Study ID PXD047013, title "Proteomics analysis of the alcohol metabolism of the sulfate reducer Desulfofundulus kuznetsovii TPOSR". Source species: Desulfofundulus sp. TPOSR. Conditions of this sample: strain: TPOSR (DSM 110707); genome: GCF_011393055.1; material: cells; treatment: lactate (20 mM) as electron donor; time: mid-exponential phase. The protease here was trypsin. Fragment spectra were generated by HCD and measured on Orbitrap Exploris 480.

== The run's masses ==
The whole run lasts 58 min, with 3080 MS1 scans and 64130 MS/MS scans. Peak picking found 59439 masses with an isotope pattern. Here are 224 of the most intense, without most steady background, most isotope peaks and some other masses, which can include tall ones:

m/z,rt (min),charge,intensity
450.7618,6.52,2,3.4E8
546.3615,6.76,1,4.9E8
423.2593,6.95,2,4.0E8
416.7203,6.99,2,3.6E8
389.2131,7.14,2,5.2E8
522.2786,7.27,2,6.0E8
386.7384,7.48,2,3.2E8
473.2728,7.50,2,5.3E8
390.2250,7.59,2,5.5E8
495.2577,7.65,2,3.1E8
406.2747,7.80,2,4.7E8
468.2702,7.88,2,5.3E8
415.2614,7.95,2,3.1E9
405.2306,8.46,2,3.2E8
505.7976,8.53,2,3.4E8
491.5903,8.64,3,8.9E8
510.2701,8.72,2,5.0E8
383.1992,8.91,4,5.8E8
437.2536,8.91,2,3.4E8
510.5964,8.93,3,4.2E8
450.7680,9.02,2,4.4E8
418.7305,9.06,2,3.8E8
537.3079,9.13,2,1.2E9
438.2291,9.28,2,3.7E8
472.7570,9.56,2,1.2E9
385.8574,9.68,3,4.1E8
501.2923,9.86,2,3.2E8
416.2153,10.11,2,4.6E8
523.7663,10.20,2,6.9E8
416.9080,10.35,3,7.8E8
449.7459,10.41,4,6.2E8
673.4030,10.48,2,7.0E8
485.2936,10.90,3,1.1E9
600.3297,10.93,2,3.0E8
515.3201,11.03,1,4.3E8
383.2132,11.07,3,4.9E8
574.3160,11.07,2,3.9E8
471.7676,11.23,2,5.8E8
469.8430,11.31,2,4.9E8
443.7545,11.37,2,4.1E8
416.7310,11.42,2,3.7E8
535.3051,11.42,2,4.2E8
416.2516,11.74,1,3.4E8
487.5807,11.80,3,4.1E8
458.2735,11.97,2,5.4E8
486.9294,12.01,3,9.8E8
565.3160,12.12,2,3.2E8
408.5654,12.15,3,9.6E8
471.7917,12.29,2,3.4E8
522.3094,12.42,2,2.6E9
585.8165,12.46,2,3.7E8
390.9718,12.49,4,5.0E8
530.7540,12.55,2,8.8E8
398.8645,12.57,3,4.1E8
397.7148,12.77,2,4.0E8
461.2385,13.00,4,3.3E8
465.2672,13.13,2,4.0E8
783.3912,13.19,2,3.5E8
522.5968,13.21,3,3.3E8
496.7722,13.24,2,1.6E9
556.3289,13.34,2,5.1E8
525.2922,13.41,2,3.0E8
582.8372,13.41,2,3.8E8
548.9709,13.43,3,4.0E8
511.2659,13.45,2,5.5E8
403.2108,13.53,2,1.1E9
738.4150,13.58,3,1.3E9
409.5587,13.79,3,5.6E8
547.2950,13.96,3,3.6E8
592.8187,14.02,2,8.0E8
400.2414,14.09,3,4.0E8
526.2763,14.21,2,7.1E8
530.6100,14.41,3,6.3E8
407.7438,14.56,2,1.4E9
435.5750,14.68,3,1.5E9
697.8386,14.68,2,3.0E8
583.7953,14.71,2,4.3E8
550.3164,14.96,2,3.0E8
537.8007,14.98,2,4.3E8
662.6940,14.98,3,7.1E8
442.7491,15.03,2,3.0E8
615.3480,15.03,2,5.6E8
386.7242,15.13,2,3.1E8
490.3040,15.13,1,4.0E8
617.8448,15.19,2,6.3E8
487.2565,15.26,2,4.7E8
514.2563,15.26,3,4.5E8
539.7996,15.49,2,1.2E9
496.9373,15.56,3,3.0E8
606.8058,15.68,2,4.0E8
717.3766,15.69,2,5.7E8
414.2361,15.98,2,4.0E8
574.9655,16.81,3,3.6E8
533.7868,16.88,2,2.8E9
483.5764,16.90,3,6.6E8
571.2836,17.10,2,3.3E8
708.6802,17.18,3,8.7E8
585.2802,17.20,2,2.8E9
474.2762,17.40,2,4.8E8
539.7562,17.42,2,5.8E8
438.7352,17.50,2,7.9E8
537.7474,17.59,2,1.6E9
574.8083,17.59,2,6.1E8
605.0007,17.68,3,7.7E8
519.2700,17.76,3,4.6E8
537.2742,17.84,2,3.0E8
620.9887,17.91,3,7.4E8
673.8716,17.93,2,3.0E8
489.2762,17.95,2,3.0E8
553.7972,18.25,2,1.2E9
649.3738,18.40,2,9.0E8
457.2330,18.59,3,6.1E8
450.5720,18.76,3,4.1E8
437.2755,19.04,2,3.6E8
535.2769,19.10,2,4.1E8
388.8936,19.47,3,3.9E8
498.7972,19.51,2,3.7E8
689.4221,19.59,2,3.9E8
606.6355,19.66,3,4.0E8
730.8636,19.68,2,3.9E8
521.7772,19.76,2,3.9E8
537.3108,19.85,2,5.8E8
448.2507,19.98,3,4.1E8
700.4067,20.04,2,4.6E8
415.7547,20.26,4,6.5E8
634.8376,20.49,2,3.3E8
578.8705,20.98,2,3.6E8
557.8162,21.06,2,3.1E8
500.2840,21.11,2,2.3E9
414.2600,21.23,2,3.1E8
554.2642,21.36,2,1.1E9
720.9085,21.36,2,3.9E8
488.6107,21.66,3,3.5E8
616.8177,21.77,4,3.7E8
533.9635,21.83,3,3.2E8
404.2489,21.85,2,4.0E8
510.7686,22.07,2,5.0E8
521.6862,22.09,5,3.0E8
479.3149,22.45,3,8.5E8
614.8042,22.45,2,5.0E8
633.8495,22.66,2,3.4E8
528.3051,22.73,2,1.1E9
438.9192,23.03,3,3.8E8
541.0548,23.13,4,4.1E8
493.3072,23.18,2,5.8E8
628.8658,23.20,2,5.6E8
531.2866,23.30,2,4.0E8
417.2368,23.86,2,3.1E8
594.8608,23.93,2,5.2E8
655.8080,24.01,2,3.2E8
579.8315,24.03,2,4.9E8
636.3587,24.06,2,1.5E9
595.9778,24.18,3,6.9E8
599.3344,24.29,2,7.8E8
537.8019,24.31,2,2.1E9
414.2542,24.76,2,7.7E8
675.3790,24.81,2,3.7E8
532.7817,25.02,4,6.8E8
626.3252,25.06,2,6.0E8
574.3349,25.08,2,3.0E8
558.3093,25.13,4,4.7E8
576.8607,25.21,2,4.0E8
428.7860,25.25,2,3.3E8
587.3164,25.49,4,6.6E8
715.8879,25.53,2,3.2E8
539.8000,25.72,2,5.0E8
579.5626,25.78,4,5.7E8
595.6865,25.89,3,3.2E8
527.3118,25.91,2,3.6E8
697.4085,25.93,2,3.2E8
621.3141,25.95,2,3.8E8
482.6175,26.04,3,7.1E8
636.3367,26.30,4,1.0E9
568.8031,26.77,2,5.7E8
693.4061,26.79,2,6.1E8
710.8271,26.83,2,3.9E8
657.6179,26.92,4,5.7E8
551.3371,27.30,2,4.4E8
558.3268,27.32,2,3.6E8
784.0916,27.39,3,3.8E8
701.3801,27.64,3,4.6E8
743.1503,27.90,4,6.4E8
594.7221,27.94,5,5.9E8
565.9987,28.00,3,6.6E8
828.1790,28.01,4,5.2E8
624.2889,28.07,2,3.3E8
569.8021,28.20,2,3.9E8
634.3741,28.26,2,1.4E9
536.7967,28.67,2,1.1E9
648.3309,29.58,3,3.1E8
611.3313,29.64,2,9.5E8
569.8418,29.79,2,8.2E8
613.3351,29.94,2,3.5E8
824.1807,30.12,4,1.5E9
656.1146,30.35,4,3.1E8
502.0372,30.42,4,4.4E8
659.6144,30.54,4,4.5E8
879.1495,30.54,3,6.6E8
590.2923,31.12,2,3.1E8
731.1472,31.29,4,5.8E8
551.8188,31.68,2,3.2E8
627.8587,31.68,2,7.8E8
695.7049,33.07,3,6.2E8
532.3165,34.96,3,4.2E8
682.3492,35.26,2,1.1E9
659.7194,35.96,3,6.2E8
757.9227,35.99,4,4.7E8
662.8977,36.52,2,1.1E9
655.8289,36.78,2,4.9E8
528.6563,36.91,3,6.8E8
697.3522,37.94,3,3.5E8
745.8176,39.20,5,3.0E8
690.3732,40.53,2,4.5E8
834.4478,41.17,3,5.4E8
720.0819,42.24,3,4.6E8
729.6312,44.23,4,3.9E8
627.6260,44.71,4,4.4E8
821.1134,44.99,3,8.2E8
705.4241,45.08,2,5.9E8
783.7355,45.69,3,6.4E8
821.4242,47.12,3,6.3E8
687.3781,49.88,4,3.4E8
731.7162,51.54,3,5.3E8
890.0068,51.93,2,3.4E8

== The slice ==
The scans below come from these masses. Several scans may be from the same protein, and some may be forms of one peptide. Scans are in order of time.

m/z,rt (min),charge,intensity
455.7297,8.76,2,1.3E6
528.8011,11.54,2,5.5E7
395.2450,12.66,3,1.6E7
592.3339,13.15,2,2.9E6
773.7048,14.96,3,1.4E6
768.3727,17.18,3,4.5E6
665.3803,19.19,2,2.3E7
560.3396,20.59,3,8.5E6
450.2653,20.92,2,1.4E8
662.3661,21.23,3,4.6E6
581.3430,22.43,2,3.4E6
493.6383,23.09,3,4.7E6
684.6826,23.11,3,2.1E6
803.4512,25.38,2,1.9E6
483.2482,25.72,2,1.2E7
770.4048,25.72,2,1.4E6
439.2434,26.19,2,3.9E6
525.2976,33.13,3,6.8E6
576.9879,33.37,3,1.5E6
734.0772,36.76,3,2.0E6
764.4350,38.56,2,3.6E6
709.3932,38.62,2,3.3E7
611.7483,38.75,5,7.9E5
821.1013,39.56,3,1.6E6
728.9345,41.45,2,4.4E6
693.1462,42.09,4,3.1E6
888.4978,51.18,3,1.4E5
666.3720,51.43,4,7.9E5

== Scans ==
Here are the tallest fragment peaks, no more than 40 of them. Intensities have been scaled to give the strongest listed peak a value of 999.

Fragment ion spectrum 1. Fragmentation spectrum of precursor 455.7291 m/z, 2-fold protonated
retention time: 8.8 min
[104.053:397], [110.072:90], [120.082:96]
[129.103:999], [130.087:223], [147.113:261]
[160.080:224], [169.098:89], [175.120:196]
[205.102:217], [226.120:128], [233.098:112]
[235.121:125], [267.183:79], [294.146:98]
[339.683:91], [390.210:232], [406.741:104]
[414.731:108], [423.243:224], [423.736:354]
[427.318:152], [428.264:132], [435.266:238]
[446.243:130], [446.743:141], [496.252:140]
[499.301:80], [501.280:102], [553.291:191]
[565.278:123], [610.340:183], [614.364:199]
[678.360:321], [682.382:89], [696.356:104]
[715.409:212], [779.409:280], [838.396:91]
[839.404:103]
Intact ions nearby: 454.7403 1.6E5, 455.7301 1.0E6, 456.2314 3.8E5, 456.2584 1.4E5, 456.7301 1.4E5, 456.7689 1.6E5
Likeliest peptide: MTLDRM(ox)K
How sure: strong
Fragment ions: {"y1": 147.113, "y2": 294.146, "y4": 565.278, "y5": 678.360, "y5(2+)": 339.683, "y6": 779.409, "y6(2+)": 390.210, "b2": 233.098, "y1-18": 129.103, "y1-17": 130.087, "y4-64": 501.280, "y5-64": 614.364, "y6-64": 715.409, "a2": 205.102, "immonium M": 104.053}

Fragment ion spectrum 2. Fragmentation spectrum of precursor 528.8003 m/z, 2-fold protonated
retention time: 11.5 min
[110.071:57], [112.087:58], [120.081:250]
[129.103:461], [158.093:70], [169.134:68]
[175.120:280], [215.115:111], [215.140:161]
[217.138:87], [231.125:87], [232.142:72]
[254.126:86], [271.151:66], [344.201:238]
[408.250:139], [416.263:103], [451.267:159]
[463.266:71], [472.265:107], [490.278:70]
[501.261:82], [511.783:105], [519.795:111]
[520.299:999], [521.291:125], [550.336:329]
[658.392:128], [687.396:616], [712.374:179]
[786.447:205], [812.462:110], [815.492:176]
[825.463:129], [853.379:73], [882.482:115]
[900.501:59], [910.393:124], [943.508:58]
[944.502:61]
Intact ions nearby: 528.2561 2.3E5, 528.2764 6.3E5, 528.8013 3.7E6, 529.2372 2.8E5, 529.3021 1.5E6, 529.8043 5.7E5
Likeliest peptide: NRQEIAIGR
How sure: very strong
Fragment ions: {"y1": 175.120, "y2": 232.142, "y4": 416.263, "y6": 658.392, "y7": 786.447, "b2": 271.151, "b6": 712.374, "b7": 825.463, "b8": 882.482, "y1-17": 158.093, "y2-17": 215.115, "y8-17(2+)": 463.266, "b2-17": 254.126, "precursor-18(2+)": 519.795, "immonium R-17": 112.087}

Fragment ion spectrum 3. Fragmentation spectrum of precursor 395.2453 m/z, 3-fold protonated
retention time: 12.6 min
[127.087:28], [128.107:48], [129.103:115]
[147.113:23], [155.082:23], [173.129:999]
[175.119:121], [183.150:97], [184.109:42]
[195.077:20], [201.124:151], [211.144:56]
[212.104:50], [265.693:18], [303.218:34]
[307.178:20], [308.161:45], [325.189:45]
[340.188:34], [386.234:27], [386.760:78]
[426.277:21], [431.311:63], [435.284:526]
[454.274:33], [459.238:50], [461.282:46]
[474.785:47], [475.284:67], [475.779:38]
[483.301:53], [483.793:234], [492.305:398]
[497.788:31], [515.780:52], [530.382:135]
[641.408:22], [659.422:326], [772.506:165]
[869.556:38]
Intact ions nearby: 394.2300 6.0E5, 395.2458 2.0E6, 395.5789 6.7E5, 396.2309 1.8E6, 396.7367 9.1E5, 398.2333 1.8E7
Likeliest peptide: SINPLEVKKR
How sure: very strong
Fragment ions: {"y1": 175.119, "y2": 303.218, "y3": 431.311, "y4": 530.382, "y4(2+)": 265.693, "y5": 659.422, "y6": 772.506, "y6(2+)": 386.760, "y7": 869.556, "y7(2+)": 435.284, "y8(2+)": 492.305, "b2": 201.124, "y5-18": 641.408, "y7-18(2+)": 426.277, "y8-18(2+)": 483.301, "y8-17(2+)": 483.793, "a2": 173.129, "PL-28 internal": 183.150, "NP-28 internal": 184.109, "PL internal": 211.144, "NP internal": 212.104, "INP internal": 325.189, "PLE internal": 340.188}

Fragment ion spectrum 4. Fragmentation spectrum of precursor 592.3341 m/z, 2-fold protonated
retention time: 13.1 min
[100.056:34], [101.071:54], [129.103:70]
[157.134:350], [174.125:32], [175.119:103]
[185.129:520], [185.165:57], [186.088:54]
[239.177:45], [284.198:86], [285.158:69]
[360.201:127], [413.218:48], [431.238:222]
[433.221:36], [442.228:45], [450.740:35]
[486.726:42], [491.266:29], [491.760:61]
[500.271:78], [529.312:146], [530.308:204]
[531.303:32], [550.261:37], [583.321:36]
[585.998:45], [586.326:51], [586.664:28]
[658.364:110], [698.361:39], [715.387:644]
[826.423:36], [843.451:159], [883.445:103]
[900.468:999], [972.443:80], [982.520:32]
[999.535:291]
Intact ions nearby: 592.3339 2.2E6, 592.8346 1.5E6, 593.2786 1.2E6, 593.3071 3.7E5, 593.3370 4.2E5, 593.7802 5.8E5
Likeliest peptide: ALVGQGQVAGQR
How sure: very strong
Fragment ions: {"y1": 175.119, "y3": 360.201, "y4": 431.238, "y5": 530.308, "y6": 658.364, "y7": 715.387, "y8": 843.451, "y9": 900.468, "y9(2+)": 450.740, "y10": 999.535, "y10(2+)": 500.271, "b2": 185.129, "b3": 284.198, "y7-17": 698.361, "y8-17": 826.423, "y9-17": 883.445, "y9-17(2+)": 442.228, "y10-17": 982.520, "y10-17(2+)": 491.760, "a2": 157.134, "GQ internal": 186.088, "VGQ internal": 285.158, "QGQV internal": 413.218, "immonium Q": 101.071}

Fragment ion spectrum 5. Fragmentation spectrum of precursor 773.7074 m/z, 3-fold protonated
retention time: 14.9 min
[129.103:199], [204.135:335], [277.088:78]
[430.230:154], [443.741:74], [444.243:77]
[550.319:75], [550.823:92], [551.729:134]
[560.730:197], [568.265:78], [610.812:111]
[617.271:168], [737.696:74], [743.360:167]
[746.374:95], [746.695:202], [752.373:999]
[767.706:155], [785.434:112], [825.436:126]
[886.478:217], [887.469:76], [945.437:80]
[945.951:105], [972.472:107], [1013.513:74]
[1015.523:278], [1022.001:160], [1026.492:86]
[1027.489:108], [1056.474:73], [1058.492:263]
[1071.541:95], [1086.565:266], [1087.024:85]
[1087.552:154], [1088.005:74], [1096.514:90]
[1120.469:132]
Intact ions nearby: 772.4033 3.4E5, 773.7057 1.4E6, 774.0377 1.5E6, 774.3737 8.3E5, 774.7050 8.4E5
Likeliest peptide: M(ox)EDVERETNLAETARQPEGK
How sure: strong
Fragment ions: {"y2": 204.135, "y4": 430.230, "y7": 785.434, "y8": 886.478, "y8(2+)": 443.741, "y9": 1015.523, "y10": 1086.565, "y18(2+)": 1022.001, "b2": 277.088, "b9": 1120.469, "b9(2+)": 560.730, "b10(2+)": 617.271, "b16(2+)": 945.437, "b18(2+)": 1058.492, "y1-18": 129.103, "y18-17(2+)": 1013.513, "b9-18(2+)": 551.729, "precursor-64(3+)": 752.373, "precursor-18(3+)": 767.706, "y8(2+)+i": 444.243}

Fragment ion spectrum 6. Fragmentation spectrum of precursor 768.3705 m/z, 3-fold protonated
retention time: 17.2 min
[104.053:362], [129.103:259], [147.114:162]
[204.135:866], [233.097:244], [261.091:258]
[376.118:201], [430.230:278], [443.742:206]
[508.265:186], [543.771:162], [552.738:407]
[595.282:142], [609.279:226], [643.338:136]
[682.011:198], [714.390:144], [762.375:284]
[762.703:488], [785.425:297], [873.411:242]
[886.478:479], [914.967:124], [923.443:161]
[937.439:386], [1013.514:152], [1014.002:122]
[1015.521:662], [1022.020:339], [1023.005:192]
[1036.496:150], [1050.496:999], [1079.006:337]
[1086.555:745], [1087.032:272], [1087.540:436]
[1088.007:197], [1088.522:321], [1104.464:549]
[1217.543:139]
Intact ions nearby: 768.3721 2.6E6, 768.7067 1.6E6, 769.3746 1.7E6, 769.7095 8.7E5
Against scan 5, this peptide measures about 16.01 Da lighter. Shared peaks include scan 5's y2, y4, y7, y8, y8(2+), y9, y10 and y18(2+). Shifted by that mass, divided by the ion's charge: scan 5's b9 to 1104.464, b9(2+) to 552.738, b10(2+) to 609.279, b16(2+) to 937.439, b18(2+) to 1050.496.
Likeliest peptide: MEDVERETNLAETARQPEGK
How sure: very strong
Fragment ions: {"y1": 147.114, "y2": 204.135, "y4": 430.230, "y6": 714.390, "y7": 785.425, "y8": 886.478, "y8(2+)": 443.742, "y9": 1015.521, "y9(2+)": 508.265, "y10": 1086.555, "y16(2+)": 914.967, "y17(3+)": 643.338, "y18(2+)": 1022.020, "b2": 261.091, "b3": 376.118, "b9": 1104.464, "b9(2+)": 552.738, "b10": 1217.543, "b10(2+)": 609.279, "b15(2+)": 873.411, "b16(2+)": 937.439, "b18(2+)": 1050.496, "b19(2+)": 1079.006, "y1-18": 129.103, "a2": 233.097, "precursor-18(3+)": 762.375, "precursor-17(3+)": 762.703, "immonium M": 104.053}

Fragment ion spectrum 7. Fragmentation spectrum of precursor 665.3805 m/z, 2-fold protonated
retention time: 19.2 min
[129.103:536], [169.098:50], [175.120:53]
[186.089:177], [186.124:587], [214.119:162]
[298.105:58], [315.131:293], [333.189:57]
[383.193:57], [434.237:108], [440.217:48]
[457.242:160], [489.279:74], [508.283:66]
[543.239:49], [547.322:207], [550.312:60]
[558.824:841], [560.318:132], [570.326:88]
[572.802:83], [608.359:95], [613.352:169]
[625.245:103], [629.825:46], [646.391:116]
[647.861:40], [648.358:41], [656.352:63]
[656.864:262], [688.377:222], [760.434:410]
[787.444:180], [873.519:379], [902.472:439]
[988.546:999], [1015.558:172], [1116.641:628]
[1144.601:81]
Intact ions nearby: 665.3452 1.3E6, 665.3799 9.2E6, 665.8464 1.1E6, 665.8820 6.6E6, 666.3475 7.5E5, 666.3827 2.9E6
Likeliest peptide: NVKDINVLTGTR
How sure: very strong
Fragment ions: {"y1": 175.120, "y3": 333.189, "y4": 434.237, "y5": 547.322, "y6": 646.391, "y7": 760.434, "y8": 873.519, "y9": 988.546, "y10": 1116.641, "y10(2+)": 558.824, "y11(2+)": 608.359, "b2": 214.119, "b4": 457.242, "b5": 570.326, "y10-17(2+)": 550.312, "b4-17": 440.217, "a2": 186.124, "precursor-17(2+)": 656.864}

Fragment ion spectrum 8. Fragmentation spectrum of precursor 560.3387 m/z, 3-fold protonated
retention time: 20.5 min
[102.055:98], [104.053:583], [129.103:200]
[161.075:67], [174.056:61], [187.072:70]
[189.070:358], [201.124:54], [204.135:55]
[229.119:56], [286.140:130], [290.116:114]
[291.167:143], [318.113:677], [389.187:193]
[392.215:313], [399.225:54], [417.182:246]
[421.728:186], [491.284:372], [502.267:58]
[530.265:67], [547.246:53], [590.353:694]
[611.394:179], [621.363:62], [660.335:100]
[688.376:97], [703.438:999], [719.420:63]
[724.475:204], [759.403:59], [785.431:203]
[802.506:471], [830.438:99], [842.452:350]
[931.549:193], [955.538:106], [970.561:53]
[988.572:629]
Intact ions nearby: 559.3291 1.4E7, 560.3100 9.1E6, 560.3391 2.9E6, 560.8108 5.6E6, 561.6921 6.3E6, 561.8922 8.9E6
Likeliest peptide: KLLGAQILGPGDVNKR
How sure: strong
Fragment ions: {"y6": 688.376, "y7": 785.431, "y8": 842.452, "y8(2+)": 421.728, "y9": 955.538, "y14(2+)": 719.420, "b6": 611.394, "b7": 724.475}
Looks chimeric with: MGEVIVVTSGK/2 at m/z 560.31, with b2 189.070, y2 204.135, y3 291.167, b3 318.113, y4 392.215, b4 417.182, y5 491.284, b5 530.265, y6 590.353, y7 703.438, y8 802.506, y9 931.549, y10 988.572

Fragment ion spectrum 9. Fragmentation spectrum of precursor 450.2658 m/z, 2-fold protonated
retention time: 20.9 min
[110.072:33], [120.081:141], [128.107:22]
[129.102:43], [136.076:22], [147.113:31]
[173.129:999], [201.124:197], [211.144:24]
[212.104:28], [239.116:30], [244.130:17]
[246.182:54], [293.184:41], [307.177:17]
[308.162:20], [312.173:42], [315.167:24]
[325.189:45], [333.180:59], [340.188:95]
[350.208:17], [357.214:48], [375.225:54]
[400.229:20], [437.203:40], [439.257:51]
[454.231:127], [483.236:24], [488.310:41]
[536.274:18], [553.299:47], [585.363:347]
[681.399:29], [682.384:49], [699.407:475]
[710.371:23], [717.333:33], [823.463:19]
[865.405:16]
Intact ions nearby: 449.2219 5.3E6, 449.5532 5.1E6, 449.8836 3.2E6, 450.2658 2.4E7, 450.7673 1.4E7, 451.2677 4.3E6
Relative to scan 3, the neutral mass is about 284.20 Da lighter. Shared peaks include that scan's b2. Shifted by that mass: scan 3's y3 to 147.113 (y1 here), y4 to 246.182 (y2 here), y5 to 375.225 (y3 here), y6 to 488.310 (y4 here), y7 to 585.363 (y5 here).
Likeliest peptide: SINPLEVK
How sure: very strong
Fragment ions: {"y1": 147.113, "y2": 246.182, "y3": 375.225, "y4": 488.310, "y5": 585.363, "y5(2+)": 293.184, "y6": 699.407, "y6(2+)": 350.208, "b2": 201.124, "b3": 315.167, "y1-18": 129.102, "y3-18": 357.214, "y6-18": 681.399, "y6-17": 682.384, "a2": 173.129, "PL internal": 211.144, "NP internal": 212.104, "INP internal": 325.189, "PLE internal": 340.188, "PLEV internal": 439.257, "NPLE internal": 454.231}

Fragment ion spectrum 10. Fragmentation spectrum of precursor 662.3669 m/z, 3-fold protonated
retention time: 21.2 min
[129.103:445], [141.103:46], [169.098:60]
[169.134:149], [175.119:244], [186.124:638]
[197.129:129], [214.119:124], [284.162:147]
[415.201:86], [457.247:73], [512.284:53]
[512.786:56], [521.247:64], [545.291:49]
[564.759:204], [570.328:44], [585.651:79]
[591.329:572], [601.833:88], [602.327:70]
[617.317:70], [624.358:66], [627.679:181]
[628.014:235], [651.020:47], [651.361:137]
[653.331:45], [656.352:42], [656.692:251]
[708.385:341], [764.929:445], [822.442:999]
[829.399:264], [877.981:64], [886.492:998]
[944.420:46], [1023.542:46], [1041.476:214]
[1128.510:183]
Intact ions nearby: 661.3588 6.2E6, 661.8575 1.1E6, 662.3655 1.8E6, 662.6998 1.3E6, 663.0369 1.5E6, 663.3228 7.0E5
Relative to scan 7, this peptide measures about 655.33 Da heavier. Recurring here: that scan's b2, b4, b5 and y1. Moved by the same mass, divided by the ion's charge: that scan's y10(2+) to 886.492 (y16(2+) here).
Likeliest peptide: NVKDINVLTGTRAEAIDR
How sure: strong
Fragment ions: {"y1": 175.119, "y10(2+)": 545.291, "y11(2+)": 601.833, "y12(2+)": 651.361, "y13(2+)": 708.385, "y14(2+)": 764.929, "y15(2+)": 822.442, "y16(2+)": 886.492, "y16(3+)": 591.329, "b2": 214.119, "b4": 457.247, "b5": 570.328, "y16-17(2+)": 877.981, "a2": 186.124, "precursor-17(3+)": 656.692}

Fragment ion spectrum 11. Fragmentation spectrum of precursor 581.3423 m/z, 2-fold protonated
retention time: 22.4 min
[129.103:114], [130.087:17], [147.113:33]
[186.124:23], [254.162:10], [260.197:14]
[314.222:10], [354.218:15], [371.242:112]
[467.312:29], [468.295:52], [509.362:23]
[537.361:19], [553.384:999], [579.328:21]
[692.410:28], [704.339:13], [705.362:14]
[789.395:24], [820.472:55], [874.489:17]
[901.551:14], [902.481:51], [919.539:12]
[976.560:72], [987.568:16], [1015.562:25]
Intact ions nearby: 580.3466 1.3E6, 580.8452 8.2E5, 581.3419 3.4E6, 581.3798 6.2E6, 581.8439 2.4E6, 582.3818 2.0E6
Likeliest peptide: GKGVQLFLGSR
How sure: strong
Fragment ions: {"y5": 579.328, "y6": 692.410, "y7": 820.472, "y8": 919.539, "y9": 976.560, "b2": 186.124, "b10": 987.568}

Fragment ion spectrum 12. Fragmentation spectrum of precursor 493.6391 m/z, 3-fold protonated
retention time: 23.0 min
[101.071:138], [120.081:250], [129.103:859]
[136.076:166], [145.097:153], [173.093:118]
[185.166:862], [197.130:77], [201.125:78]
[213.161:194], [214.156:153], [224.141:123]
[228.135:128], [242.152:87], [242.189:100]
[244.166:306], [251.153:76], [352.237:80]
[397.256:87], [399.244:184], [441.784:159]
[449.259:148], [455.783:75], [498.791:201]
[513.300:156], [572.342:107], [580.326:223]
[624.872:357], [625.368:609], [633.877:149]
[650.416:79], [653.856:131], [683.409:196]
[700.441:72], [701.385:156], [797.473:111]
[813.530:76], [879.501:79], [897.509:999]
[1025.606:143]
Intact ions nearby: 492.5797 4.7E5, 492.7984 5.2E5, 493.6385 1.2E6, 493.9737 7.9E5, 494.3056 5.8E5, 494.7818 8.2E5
Likeliest peptide: LVQLKPVELNTPK
How sure: very strong
Fragment ions: {"y2": 244.166, "y5": 572.342, "y6": 701.385, "y8": 897.509, "y8(2+)": 449.259, "y9": 1025.606, "y9(2+)": 513.300, "y11(2+)": 633.877, "y12(2+)": 683.409, "b2": 213.161, "y1-18": 129.103, "y8-18": 879.501, "y11-18(2+)": 624.872, "y11-17(2+)": 625.368, "a2": 185.166, "PV internal": 197.130, "QL-28 internal": 214.156, "VQ internal": 228.135, "QL internal": 242.152, "LK internal": 242.189, "immonium Q": 101.071}

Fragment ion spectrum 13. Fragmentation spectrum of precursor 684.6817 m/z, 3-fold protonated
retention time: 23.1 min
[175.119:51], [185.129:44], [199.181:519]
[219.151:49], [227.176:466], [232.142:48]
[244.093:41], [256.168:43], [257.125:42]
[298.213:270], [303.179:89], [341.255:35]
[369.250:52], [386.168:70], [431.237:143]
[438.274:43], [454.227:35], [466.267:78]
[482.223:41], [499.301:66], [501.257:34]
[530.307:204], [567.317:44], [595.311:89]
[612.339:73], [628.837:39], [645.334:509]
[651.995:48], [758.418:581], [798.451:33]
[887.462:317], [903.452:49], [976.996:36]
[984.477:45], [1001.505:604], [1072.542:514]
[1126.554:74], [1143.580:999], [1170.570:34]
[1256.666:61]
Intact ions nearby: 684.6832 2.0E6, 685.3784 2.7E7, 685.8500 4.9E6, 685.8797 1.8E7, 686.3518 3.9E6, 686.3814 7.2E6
Likeliest peptide: VFEMNIGRTGLSESEARR
How sure: weak
Fragment ions: {"y1": 175.119, "y16(2+)": 903.452, "y17(2+)": 976.996, "a2": 219.151}
Looks chimeric with: ILAANEIDVQAGR/2 at m/z 685.38, with b2 227.176, y2 232.142, b3 298.213, y3 303.179, b4 369.250, y4 431.237, y5 530.307, b6 612.339, y6 645.334, y7 758.418, y8 887.462, y9 1001.505, y10 1072.542, y11 1143.580, y12 1256.666

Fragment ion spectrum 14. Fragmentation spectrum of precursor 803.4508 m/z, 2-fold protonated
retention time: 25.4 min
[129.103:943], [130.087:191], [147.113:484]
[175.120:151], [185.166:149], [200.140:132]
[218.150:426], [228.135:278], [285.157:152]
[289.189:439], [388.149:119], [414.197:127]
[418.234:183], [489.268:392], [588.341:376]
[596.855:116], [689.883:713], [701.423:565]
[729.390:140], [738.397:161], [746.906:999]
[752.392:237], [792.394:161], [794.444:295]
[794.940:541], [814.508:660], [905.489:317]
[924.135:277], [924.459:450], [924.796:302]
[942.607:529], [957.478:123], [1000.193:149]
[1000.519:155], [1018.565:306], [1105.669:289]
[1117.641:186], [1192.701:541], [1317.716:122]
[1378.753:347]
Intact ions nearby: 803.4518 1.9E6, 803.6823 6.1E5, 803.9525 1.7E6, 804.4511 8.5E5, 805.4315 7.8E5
Likeliest peptide: no peptide assigned

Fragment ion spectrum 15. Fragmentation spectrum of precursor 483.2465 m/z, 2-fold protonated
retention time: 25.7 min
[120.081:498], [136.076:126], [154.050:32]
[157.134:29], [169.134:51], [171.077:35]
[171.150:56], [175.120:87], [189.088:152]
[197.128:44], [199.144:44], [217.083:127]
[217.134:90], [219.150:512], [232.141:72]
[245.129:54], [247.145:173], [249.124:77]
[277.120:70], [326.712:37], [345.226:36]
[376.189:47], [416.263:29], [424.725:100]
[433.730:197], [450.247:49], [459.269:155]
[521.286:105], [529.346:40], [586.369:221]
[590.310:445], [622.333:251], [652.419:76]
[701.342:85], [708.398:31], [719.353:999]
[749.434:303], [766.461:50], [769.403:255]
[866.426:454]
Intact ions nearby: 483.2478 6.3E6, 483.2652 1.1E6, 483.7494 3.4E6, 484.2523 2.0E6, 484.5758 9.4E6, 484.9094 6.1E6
Likeliest peptide: VFEMNIGR
How sure: strong
Fragment ions: {"y1": 175.120, "y2": 232.141, "y3": 345.226, "y4": 459.269, "y5": 590.310, "y6": 719.353, "y7": 866.426, "b2": 247.145, "b3": 376.189, "y6-18": 701.342, "a2": 219.150, "FE-28 internal": 249.124, "FE internal": 277.120, "immonium F": 120.081}

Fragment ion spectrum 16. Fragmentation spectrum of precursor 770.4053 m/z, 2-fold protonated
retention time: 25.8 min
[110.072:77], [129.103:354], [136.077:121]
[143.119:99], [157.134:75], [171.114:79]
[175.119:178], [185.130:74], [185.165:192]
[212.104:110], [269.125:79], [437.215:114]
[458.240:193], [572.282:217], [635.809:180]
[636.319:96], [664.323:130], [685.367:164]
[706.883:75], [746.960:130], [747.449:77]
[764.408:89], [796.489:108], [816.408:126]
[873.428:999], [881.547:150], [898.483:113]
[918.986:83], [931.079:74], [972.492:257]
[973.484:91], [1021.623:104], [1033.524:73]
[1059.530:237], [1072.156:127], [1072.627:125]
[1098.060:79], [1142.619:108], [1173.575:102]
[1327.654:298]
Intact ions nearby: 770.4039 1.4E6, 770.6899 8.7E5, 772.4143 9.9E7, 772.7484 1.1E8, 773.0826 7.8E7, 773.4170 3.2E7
Likeliest peptide: VIGPNSVGMINPGER
How sure: very strong
Fragment ions: {"y1": 175.119, "y4": 458.240, "y5": 572.282, "y6": 685.367, "y7": 816.408, "y8": 873.428, "y8(2+)": 437.215, "y9": 972.492, "y10": 1059.530, "y11": 1173.575, "y12(2+)": 635.809, "y13": 1327.654, "y13(2+)": 664.323, "a2": 185.165, "IG-28 internal": 143.119, "IG internal": 171.114, "PN internal": 212.104, "GPN internal": 269.125}

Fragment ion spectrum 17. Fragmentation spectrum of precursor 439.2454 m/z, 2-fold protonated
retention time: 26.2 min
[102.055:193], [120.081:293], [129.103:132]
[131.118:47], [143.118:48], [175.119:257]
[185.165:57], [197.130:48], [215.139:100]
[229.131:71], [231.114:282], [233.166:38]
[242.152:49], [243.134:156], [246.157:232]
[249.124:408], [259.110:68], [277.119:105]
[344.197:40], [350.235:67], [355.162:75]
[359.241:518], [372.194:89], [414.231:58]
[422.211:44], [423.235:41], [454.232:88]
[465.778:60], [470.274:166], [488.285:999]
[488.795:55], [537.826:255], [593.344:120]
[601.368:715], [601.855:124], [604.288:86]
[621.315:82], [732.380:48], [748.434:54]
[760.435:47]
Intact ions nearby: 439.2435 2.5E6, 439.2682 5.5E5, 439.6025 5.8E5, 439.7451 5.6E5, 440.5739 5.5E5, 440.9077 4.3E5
Likeliest peptide: EFILEAR
How sure: strong
Close rivals: EFIELAR, very weak
The order of two neighbouring residues is in doubt.
Fragment ions (first sequence): {"y1": 175.119, "y2": 246.157, "y4": 488.285, "y5": 601.368, "y6": 748.434, "b2": 277.119, "y2-17": 229.131, "y4-18": 470.274, "b2-18": 259.110, "b3-18": 372.194, "a1": 102.055, "a2": 249.124, "LE-28 internal": 215.139, "LE internal": 243.134, "immonium F": 120.081}

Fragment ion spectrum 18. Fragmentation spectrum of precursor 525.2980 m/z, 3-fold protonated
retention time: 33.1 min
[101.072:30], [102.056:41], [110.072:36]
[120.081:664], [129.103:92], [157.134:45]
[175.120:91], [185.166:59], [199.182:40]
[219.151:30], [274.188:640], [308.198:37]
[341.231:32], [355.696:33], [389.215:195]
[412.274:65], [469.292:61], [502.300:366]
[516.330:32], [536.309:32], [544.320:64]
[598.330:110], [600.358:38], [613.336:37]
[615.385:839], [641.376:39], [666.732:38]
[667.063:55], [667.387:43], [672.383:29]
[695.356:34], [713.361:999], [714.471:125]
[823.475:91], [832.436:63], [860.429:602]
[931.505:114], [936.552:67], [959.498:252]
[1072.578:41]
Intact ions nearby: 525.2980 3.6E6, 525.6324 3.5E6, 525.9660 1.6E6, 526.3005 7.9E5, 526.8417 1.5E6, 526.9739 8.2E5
Likeliest peptide: RLAAGEDFVLLDVR
How sure: very strong
Fragment ions: {"y1": 175.120, "y2": 274.188, "y3": 389.215, "y4": 502.300, "y5": 615.385, "y5(2+)": 308.198, "b3": 341.231, "b5": 469.292, "b6": 598.330, "b7": 713.361, "b8": 860.429, "b9": 959.498, "b10": 1072.578, "b7-18": 695.356, "a8": 832.436, "a9": 931.505, "immonium E": 102.056, "immonium F": 120.081}

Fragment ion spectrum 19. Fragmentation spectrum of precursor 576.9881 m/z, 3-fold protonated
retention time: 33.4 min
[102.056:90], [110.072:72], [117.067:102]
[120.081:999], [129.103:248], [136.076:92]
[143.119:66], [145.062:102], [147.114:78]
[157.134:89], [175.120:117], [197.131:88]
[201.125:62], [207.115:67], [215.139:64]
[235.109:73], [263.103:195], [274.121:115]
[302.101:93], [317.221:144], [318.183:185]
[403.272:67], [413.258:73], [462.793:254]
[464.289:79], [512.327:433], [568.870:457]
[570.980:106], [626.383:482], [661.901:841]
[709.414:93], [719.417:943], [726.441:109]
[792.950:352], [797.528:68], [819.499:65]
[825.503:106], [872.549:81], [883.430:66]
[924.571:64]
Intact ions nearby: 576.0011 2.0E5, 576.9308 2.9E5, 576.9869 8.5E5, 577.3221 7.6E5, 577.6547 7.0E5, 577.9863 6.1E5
Likeliest peptide: GSFDADLVVVAAGVRPR
How sure: very strong
Fragment ions: {"y1": 175.120, "y7": 726.441, "y8": 825.503, "y8(2+)": 413.258, "y9": 924.571, "y9(2+)": 462.793, "y10(2+)": 512.327, "y11(2+)": 568.870, "y12(2+)": 626.383, "y13(2+)": 661.901, "y14(2+)": 719.417, "y15(2+)": 792.950, "b2": 145.062, "y7-17": 709.414, "b3-18": 274.121, "a2": 117.067, "precursor-18(3+)": 570.980, "SF-28 internal": 207.115, "SF internal": 235.109, "FD internal": 263.103, "DAD internal": 302.101, "immonium F": 120.081}

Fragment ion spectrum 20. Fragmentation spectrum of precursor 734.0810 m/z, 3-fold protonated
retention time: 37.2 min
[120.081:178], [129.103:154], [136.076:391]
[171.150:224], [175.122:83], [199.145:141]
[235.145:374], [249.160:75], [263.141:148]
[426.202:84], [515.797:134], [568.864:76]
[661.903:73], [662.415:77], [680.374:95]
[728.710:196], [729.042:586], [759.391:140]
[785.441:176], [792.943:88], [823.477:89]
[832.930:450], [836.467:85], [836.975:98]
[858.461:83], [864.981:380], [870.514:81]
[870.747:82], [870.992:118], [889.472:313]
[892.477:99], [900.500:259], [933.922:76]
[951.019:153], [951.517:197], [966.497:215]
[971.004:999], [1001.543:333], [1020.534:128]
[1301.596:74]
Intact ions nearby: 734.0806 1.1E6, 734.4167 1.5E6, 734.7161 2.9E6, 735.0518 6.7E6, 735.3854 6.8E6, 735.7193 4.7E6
Relative to scan 19, this peptide measures about 471.28 Da heavier. The peaks in common include that scan's y1, y11(2+), y13(2+) and y15(2+).
Likeliest peptide: VVTTAGSFDADLVVVAAGVRPR
How sure: strong
Fragment ions: {"y1": 175.122, "y11(2+)": 568.864, "y13(2+)": 661.903, "y15(2+)": 792.943, "y16(2+)": 836.467, "y17(2+)": 864.981, "y18(2+)": 900.500, "y19(2+)": 951.019, "y20(2+)": 1001.543, "b2": 199.145, "a2": 171.150, "immonium F": 120.081, "y16(2+)+i": 836.975, "y19(2+)+i": 951.517}

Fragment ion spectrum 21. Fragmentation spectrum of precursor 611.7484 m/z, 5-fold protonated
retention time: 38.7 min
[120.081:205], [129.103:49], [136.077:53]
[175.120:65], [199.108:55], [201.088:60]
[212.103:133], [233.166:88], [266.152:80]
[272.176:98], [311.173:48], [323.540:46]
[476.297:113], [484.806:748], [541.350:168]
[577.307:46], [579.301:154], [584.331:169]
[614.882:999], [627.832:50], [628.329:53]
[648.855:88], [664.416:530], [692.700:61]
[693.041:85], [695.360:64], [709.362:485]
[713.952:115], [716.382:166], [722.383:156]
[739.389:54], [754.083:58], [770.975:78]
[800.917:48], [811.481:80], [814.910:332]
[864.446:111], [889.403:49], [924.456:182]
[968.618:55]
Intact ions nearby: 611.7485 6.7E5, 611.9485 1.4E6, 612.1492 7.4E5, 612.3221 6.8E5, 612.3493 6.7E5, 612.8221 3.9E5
Likeliest peptide: TPAEFNEVRLPYPNVVFIPLGKLRER
How sure: strong
Fragment ions: {"y1": 175.120, "y8(2+)": 484.806, "y8(3+)": 323.540, "y9(2+)": 541.350, "y10(2+)": 614.882, "y11(2+)": 664.416, "y12(2+)": 713.952, "y13(2+)": 770.975, "b2": 199.108, "b10(2+)": 579.301, "b11(2+)": 627.832, "b12(2+)": 709.362, "b14(2+)": 814.910, "b15(2+)": 864.446, "AE internal": 201.088, "PN internal": 212.103, "PNV internal": 311.173, "immonium F": 120.081, "immonium Y": 136.077, "b11(2+)+i": 628.329}

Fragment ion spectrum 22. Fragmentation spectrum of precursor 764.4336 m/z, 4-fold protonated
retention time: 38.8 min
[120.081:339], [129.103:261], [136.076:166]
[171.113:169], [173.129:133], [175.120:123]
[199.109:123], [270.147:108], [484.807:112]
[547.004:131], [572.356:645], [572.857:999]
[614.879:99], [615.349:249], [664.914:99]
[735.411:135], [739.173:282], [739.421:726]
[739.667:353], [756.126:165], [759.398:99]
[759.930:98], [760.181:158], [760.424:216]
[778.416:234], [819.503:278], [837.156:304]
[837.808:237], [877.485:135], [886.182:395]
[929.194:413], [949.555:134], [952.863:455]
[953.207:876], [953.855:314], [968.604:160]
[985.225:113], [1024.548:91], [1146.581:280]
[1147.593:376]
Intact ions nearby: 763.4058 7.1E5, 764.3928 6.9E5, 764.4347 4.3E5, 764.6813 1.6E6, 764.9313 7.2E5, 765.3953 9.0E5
The same neutral mass as scan 21, in a different charge state and at about the same time. The peaks in common include that scan's b2, y1, y8(2+) and y10(2+).
Likeliest peptide: TPAEFNEVRLPYPNVVFIPLGKLRER
How sure: strong
Fragment ions: {"y1": 175.120, "y8": 968.604, "y8(2+)": 484.807, "y10(2+)": 614.879, "y14(2+)": 819.503, "y16(2+)": 949.555, "y19(3+)": 756.126, "y21(3+)": 837.156, "y22(3+)": 886.182, "y23(3+)": 929.194, "y24(3+)": 952.863, "y25(3+)": 985.225, "y25(4+)": 739.173, "b2": 199.109, "b3": 270.147, "a2": 171.113, "precursor-18(4+)": 759.930, "precursor-17(4+)": 760.181, "immonium F": 120.081, "immonium Y": 136.076, "y25(4+)+i": 739.421, "y25(4+)+2i": 739.667}

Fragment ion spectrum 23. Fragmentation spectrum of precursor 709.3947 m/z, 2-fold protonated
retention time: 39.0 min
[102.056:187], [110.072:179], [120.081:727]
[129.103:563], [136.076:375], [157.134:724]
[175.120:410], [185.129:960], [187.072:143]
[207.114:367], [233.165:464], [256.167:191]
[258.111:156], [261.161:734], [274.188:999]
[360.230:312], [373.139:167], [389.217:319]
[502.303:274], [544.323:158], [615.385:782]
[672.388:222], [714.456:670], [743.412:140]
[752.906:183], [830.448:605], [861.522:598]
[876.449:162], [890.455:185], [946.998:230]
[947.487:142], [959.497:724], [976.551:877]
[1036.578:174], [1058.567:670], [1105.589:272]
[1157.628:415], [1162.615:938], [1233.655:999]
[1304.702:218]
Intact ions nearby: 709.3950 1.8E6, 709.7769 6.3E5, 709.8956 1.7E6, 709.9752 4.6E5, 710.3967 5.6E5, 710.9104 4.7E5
Relative to scan 18, the neutral mass is about 156.10 Da lighter. Recurring here: that scan's y1, y2, y3, y4 and y5. Shifted by that mass: that scan's b3 to 185.129 (b2 here).
Likeliest peptide: LAAGEDFVLLDVR
How sure: very strong
Fragment ions: {"y1": 175.120, "y2": 274.188, "y3": 389.217, "y4": 502.303, "y5": 615.385, "y6": 714.456, "y7": 861.522, "y8": 976.551, "y9": 1105.589, "y10": 1162.615, "y11": 1233.655, "y12": 1304.702, "b2": 185.129, "b3": 256.167, "a2": 157.134, "GE internal": 187.072, "AGE internal": 258.111, "FVL internal": 360.230, "AGED internal": 373.139, "immonium E": 102.056, "immonium F": 120.081}

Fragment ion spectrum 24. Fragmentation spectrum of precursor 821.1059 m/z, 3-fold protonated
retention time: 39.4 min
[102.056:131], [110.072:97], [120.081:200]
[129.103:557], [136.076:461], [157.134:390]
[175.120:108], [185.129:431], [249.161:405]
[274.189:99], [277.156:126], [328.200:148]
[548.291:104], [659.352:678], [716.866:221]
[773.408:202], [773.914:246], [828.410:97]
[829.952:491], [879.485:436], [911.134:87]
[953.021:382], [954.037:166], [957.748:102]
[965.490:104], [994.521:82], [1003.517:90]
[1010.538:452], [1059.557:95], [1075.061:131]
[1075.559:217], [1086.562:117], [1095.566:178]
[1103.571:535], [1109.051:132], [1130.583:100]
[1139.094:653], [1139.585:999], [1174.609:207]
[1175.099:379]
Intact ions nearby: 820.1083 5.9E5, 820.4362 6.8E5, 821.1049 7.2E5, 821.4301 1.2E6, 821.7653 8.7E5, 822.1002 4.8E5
Relative to scan 23, the neutral mass is about 1043.52 Da heavier. Shared peaks include that scan's b2, y1 and y2.
Likeliest peptide: LAAGEDFVLLDVRTPAEFNEVR
How sure: strong
Fragment ions: {"y1": 175.120, "y2": 274.189, "y11(2+)": 659.352, "y12(2+)": 716.866, "y13(2+)": 773.408, "y14(2+)": 829.952, "y15(2+)": 879.485, "y16(2+)": 953.021, "y17(2+)": 1010.538, "y18(2+)": 1075.061, "y19(2+)": 1103.571, "y20(2+)": 1139.094, "y21(2+)": 1174.609, "b2": 185.129, "y20-17(2+)": 1130.583, "a2": 157.134, "immonium E": 102.056, "immonium F": 120.081, "y13(2+)+i": 773.914, "y18(2+)+i": 1075.559}

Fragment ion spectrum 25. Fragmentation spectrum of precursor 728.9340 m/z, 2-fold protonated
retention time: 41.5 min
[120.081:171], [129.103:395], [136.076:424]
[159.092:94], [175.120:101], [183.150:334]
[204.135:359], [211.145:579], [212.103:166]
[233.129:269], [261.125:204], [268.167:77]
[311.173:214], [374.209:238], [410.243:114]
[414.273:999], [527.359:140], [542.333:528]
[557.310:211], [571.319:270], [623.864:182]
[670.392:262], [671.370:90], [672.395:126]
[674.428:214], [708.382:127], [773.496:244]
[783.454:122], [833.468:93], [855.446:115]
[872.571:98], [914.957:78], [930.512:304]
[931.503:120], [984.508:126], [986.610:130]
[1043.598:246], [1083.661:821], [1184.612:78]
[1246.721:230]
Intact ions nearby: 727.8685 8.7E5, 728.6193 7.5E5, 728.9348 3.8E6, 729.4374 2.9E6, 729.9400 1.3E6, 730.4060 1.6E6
Likeliest peptide: LPYPNVVFIPLGK
How sure: very strong
Fragment ions: {"y2": 204.135, "y4": 414.273, "y5": 527.359, "y6": 674.428, "y7": 773.496, "y8": 872.571, "y9": 986.610, "y10": 1083.661, "y10(2+)": 542.333, "y11": 1246.721, "y11(2+)": 623.864, "y12(2+)": 672.395, "b2": 211.145, "b3": 374.209, "b7": 783.454, "b8": 930.512, "b9": 1043.598, "y1-18": 129.103, "a2": 183.150, "PN internal": 212.103, "PY-28 internal": 233.129, "PY internal": 261.125, "PLG internal": 268.167, "PNV internal": 311.173, "PNVV internal": 410.243, "PNVVF internal": 557.310, "PNVVFI internal": 670.392, "immonium F": 120.081, "immonium Y": 136.076}

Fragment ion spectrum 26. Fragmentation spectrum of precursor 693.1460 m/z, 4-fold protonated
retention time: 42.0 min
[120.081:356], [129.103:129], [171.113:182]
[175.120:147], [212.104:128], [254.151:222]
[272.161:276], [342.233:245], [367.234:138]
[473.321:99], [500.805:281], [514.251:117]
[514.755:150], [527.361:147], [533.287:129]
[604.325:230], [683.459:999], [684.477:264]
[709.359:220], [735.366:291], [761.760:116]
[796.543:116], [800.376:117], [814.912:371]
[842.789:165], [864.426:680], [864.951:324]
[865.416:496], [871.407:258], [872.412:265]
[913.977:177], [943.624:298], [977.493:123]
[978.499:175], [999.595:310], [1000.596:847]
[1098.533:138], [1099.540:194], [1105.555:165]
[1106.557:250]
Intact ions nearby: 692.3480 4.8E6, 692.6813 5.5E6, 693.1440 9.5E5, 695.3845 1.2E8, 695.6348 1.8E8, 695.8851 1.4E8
Relative to scan 22, this peptide measures about 285.15 Da lighter. Shared peaks include scan 22's y1. Shifted by that mass, divided by the ion's charge: that scan's y8 to 683.459 (y6 here), y8(2+) to 342.233 (y6(2+) here).
Likeliest peptide: TPAEFNEVRLPYPNVVFIPLGKLR
How sure: strong
Fragment ions: {"y1": 175.120, "y4": 473.321, "y6": 683.459, "y6(2+)": 342.233, "y7": 796.543, "b12(2+)": 709.359, "b14(2+)": 814.912, "b16(2+)": 913.977, "b9-17(2+)": 514.251, "b17-18(2+)": 978.499, "a2": 171.113, "PN internal": 212.104, "immonium F": 120.081, "b9-17(2+)+i": 514.755}
Looks chimeric with: AGNKGWDAAVGAIEMANLMR/3 at m/z 692.35, with y4 533.287, y5 604.325, y6 735.366, b8 800.376, b9 871.407, y8 977.493, b12 1098.533, y10 1105.555

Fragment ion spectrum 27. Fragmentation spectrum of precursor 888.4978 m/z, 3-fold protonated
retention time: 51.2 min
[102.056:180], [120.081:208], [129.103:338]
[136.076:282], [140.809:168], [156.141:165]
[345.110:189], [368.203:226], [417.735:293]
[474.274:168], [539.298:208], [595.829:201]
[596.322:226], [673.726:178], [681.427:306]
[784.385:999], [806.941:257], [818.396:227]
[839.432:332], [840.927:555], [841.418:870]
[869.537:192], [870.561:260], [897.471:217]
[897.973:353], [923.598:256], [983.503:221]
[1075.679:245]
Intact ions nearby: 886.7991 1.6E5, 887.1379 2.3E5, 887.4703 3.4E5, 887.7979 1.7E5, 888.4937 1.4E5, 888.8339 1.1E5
Likeliest peptide: LREAGAHVLENFDDLIPTLKQILG isolated at M+1
How sure: strong
Fragment ions: {"y8": 869.537, "b7(2+)": 368.203, "b8(2+)": 417.735, "b9(2+)": 474.274, "b11(2+)": 595.829, "b14(2+)": 784.385, "b15(2+)": 840.927, "b16(2+)": 897.471, "immonium E": 102.056, "immonium F": 120.081, "b16(2+)+i": 897.973}

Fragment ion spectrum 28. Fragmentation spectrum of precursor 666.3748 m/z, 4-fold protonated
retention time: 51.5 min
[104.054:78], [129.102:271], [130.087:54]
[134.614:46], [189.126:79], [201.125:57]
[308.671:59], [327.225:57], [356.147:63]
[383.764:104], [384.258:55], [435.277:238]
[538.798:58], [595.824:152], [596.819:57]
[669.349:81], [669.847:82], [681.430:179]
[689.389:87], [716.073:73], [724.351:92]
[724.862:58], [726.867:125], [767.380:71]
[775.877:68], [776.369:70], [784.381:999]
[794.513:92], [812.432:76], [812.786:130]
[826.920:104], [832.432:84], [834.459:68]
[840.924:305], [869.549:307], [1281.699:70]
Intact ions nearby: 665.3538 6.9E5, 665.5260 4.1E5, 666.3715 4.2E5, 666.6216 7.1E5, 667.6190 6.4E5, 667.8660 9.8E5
Likeliest peptide: LREAGAHVLENFDDLIPTLKQILG
How sure: strong
Fragment ions: {"y2": 189.126, "y8": 869.549, "y8(2+)": 435.277, "b8": 834.459, "b10(2+)": 538.798, "b11(2+)": 595.824, "b12(2+)": 669.349, "b13(2+)": 726.867, "b14(2+)": 784.381, "b15(2+)": 840.924, "PTLKQI internal": 681.430, "b12(2+)+i": 669.847}

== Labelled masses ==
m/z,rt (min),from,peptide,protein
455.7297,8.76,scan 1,MTLDRM(ox)K,Fe2+ transport system protein FeoA (A0A1M6J5B6)
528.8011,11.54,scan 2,NRQEIAIGR,Fe2+ transport system protein FeoA (A0A1M6J5B6)
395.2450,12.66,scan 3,SINPLEVKKR,"NADPH-dependent 2,4-dienoyl-CoA reductase, sulfur reductase (A0A1M6LXL7)"
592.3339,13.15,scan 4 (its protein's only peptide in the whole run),ALVGQGQVAGQR,pth (rests on one peptide)
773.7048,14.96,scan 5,M(ox)EDVERETNLAETARQPEGK,Signal peptidase I (A0A1M6KUS0)
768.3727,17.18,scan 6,MEDVERETNLAETARQPEGK,Signal peptidase I (A0A1M6KUS0)
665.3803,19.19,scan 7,NVKDINVLTGTR,"NADPH-dependent 2,4-dienoyl-CoA reductase, sulfur reductase (A0A1M6LXL7)"
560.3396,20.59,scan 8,KLLGAQILGPGDVNKR,"NADPH-dependent 2,4-dienoyl-CoA reductase, sulfur reductase (A0A1M6LXL7)"
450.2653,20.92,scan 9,SINPLEVK,"NADPH-dependent 2,4-dienoyl-CoA reductase, sulfur reductase (A0A1M6LXL7)"
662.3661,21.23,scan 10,NVKDINVLTGTRAEAIDR,"NADPH-dependent 2,4-dienoyl-CoA reductase, sulfur reductase (A0A1M6LXL7)"
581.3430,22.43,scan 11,GKGVQLFLGSR,"NADPH-dependent 2,4-dienoyl-CoA reductase, sulfur reductase (A0A1M6LXL7)"
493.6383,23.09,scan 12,LVQLKPVELNTPK,Acetoin utilization protein AcuA (A0A1M6KQP6)
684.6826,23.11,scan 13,VFEMNIGRTGLSESEARR (uncertain),"NADPH-dependent 2,4-dienoyl-CoA reductase, sulfur reductase (A0A1M6LXL7), if the peptide is right"
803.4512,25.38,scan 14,unknown,-
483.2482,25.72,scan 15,VFEMNIGR,"NADPH-dependent 2,4-dienoyl-CoA reductase, sulfur reductase (A0A1M6LXL7)"
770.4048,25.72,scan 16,VIGPNSVGMINPGER,Succinyl-CoA synthetase alpha subunit (A0A1M6BKY5)
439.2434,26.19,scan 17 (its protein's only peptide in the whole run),EFILEAR,ABC transporter ATP-binding protein (A0A1M6E5T2) (rests on one peptide)
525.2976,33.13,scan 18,RLAAGEDFVLLDVR,"NADPH-dependent 2,4-dienoyl-CoA reductase, sulfur reductase (A0A1M6LXL7)"
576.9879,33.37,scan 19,GSFDADLVVVAAGVRPR,"NADPH-dependent 2,4-dienoyl-CoA reductase, sulfur reductase (A0A1M6LXL7)"
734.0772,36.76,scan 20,VVTTAGSFDADLVVVAAGVRPR,"NADPH-dependent 2,4-dienoyl-CoA reductase, sulfur reductase (A0A1M6LXL7)"
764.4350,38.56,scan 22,TPAEFNEVRLPYPNVVFIPLGKLRER,"NADPH-dependent 2,4-dienoyl-CoA reductase, sulfur reductase (A0A1M6LXL7)"
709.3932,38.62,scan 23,LAAGEDFVLLDVR,"NADPH-dependent 2,4-dienoyl-CoA reductase, sulfur reductase (A0A1M6LXL7)"
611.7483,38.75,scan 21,TPAEFNEVRLPYPNVVFIPLGKLRER,"NADPH-dependent 2,4-dienoyl-CoA reductase, sulfur reductase (A0A1M6LXL7)"
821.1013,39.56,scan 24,LAAGEDFVLLDVRTPAEFNEVR,"NADPH-dependent 2,4-dienoyl-CoA reductase, sulfur reductase (A0A1M6LXL7)"
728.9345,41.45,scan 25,LPYPNVVFIPLGK,"NADPH-dependent 2,4-dienoyl-CoA reductase, sulfur reductase (A0A1M6LXL7)"
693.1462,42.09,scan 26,TPAEFNEVRLPYPNVVFIPLGKLR,"NADPH-dependent 2,4-dienoyl-CoA reductase, sulfur reductase (A0A1M6LXL7)"
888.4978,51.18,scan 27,LREAGAHVLENFDDLIPTLKQILG isolated at M+1,Succinyl-CoA synthetase alpha subunit (A0A1M6BKY5)
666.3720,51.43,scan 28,LREAGAHVLENFDDLIPTLKQILG,Succinyl-CoA synthetase alpha subunit (A0A1M6BKY5)

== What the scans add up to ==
- Scans 1 and 2: 2 peptides of Fe2+ transport system protein FeoA (SAMN02745219_02511, A0A1M6J5B6, Desulfofundulus thermosubterraneus). These scans cover residues 1-7 and 53-61 of its 73 residues.
- Scans 3, 7, 8, 9, 10, 11, 15, 18, 19, 20, 21, 22, 23, 24, 25 and 26: 15 peptides of NADPH-dependent 2,4-dienoyl-CoA reductase, sulfur reductase (SAMN02745219_03268, A0A1M6LXL7, Desulfofundulus thermosubterraneus). These scans cover residues 79-96, 213-223, 238-259, 344-351, 398-413 and 465-513 of its 569 residues. Scan 13 may belong here too.
- Scans 16, 27 and 28: 2 peptides of Succinyl-CoA synthetase alpha subunit (SAMN02745219_00432, A0A1M6BKY5, Desulfofundulus thermosubterraneus). These scans cover residues 119-133 and 275-298 of its 298 residues.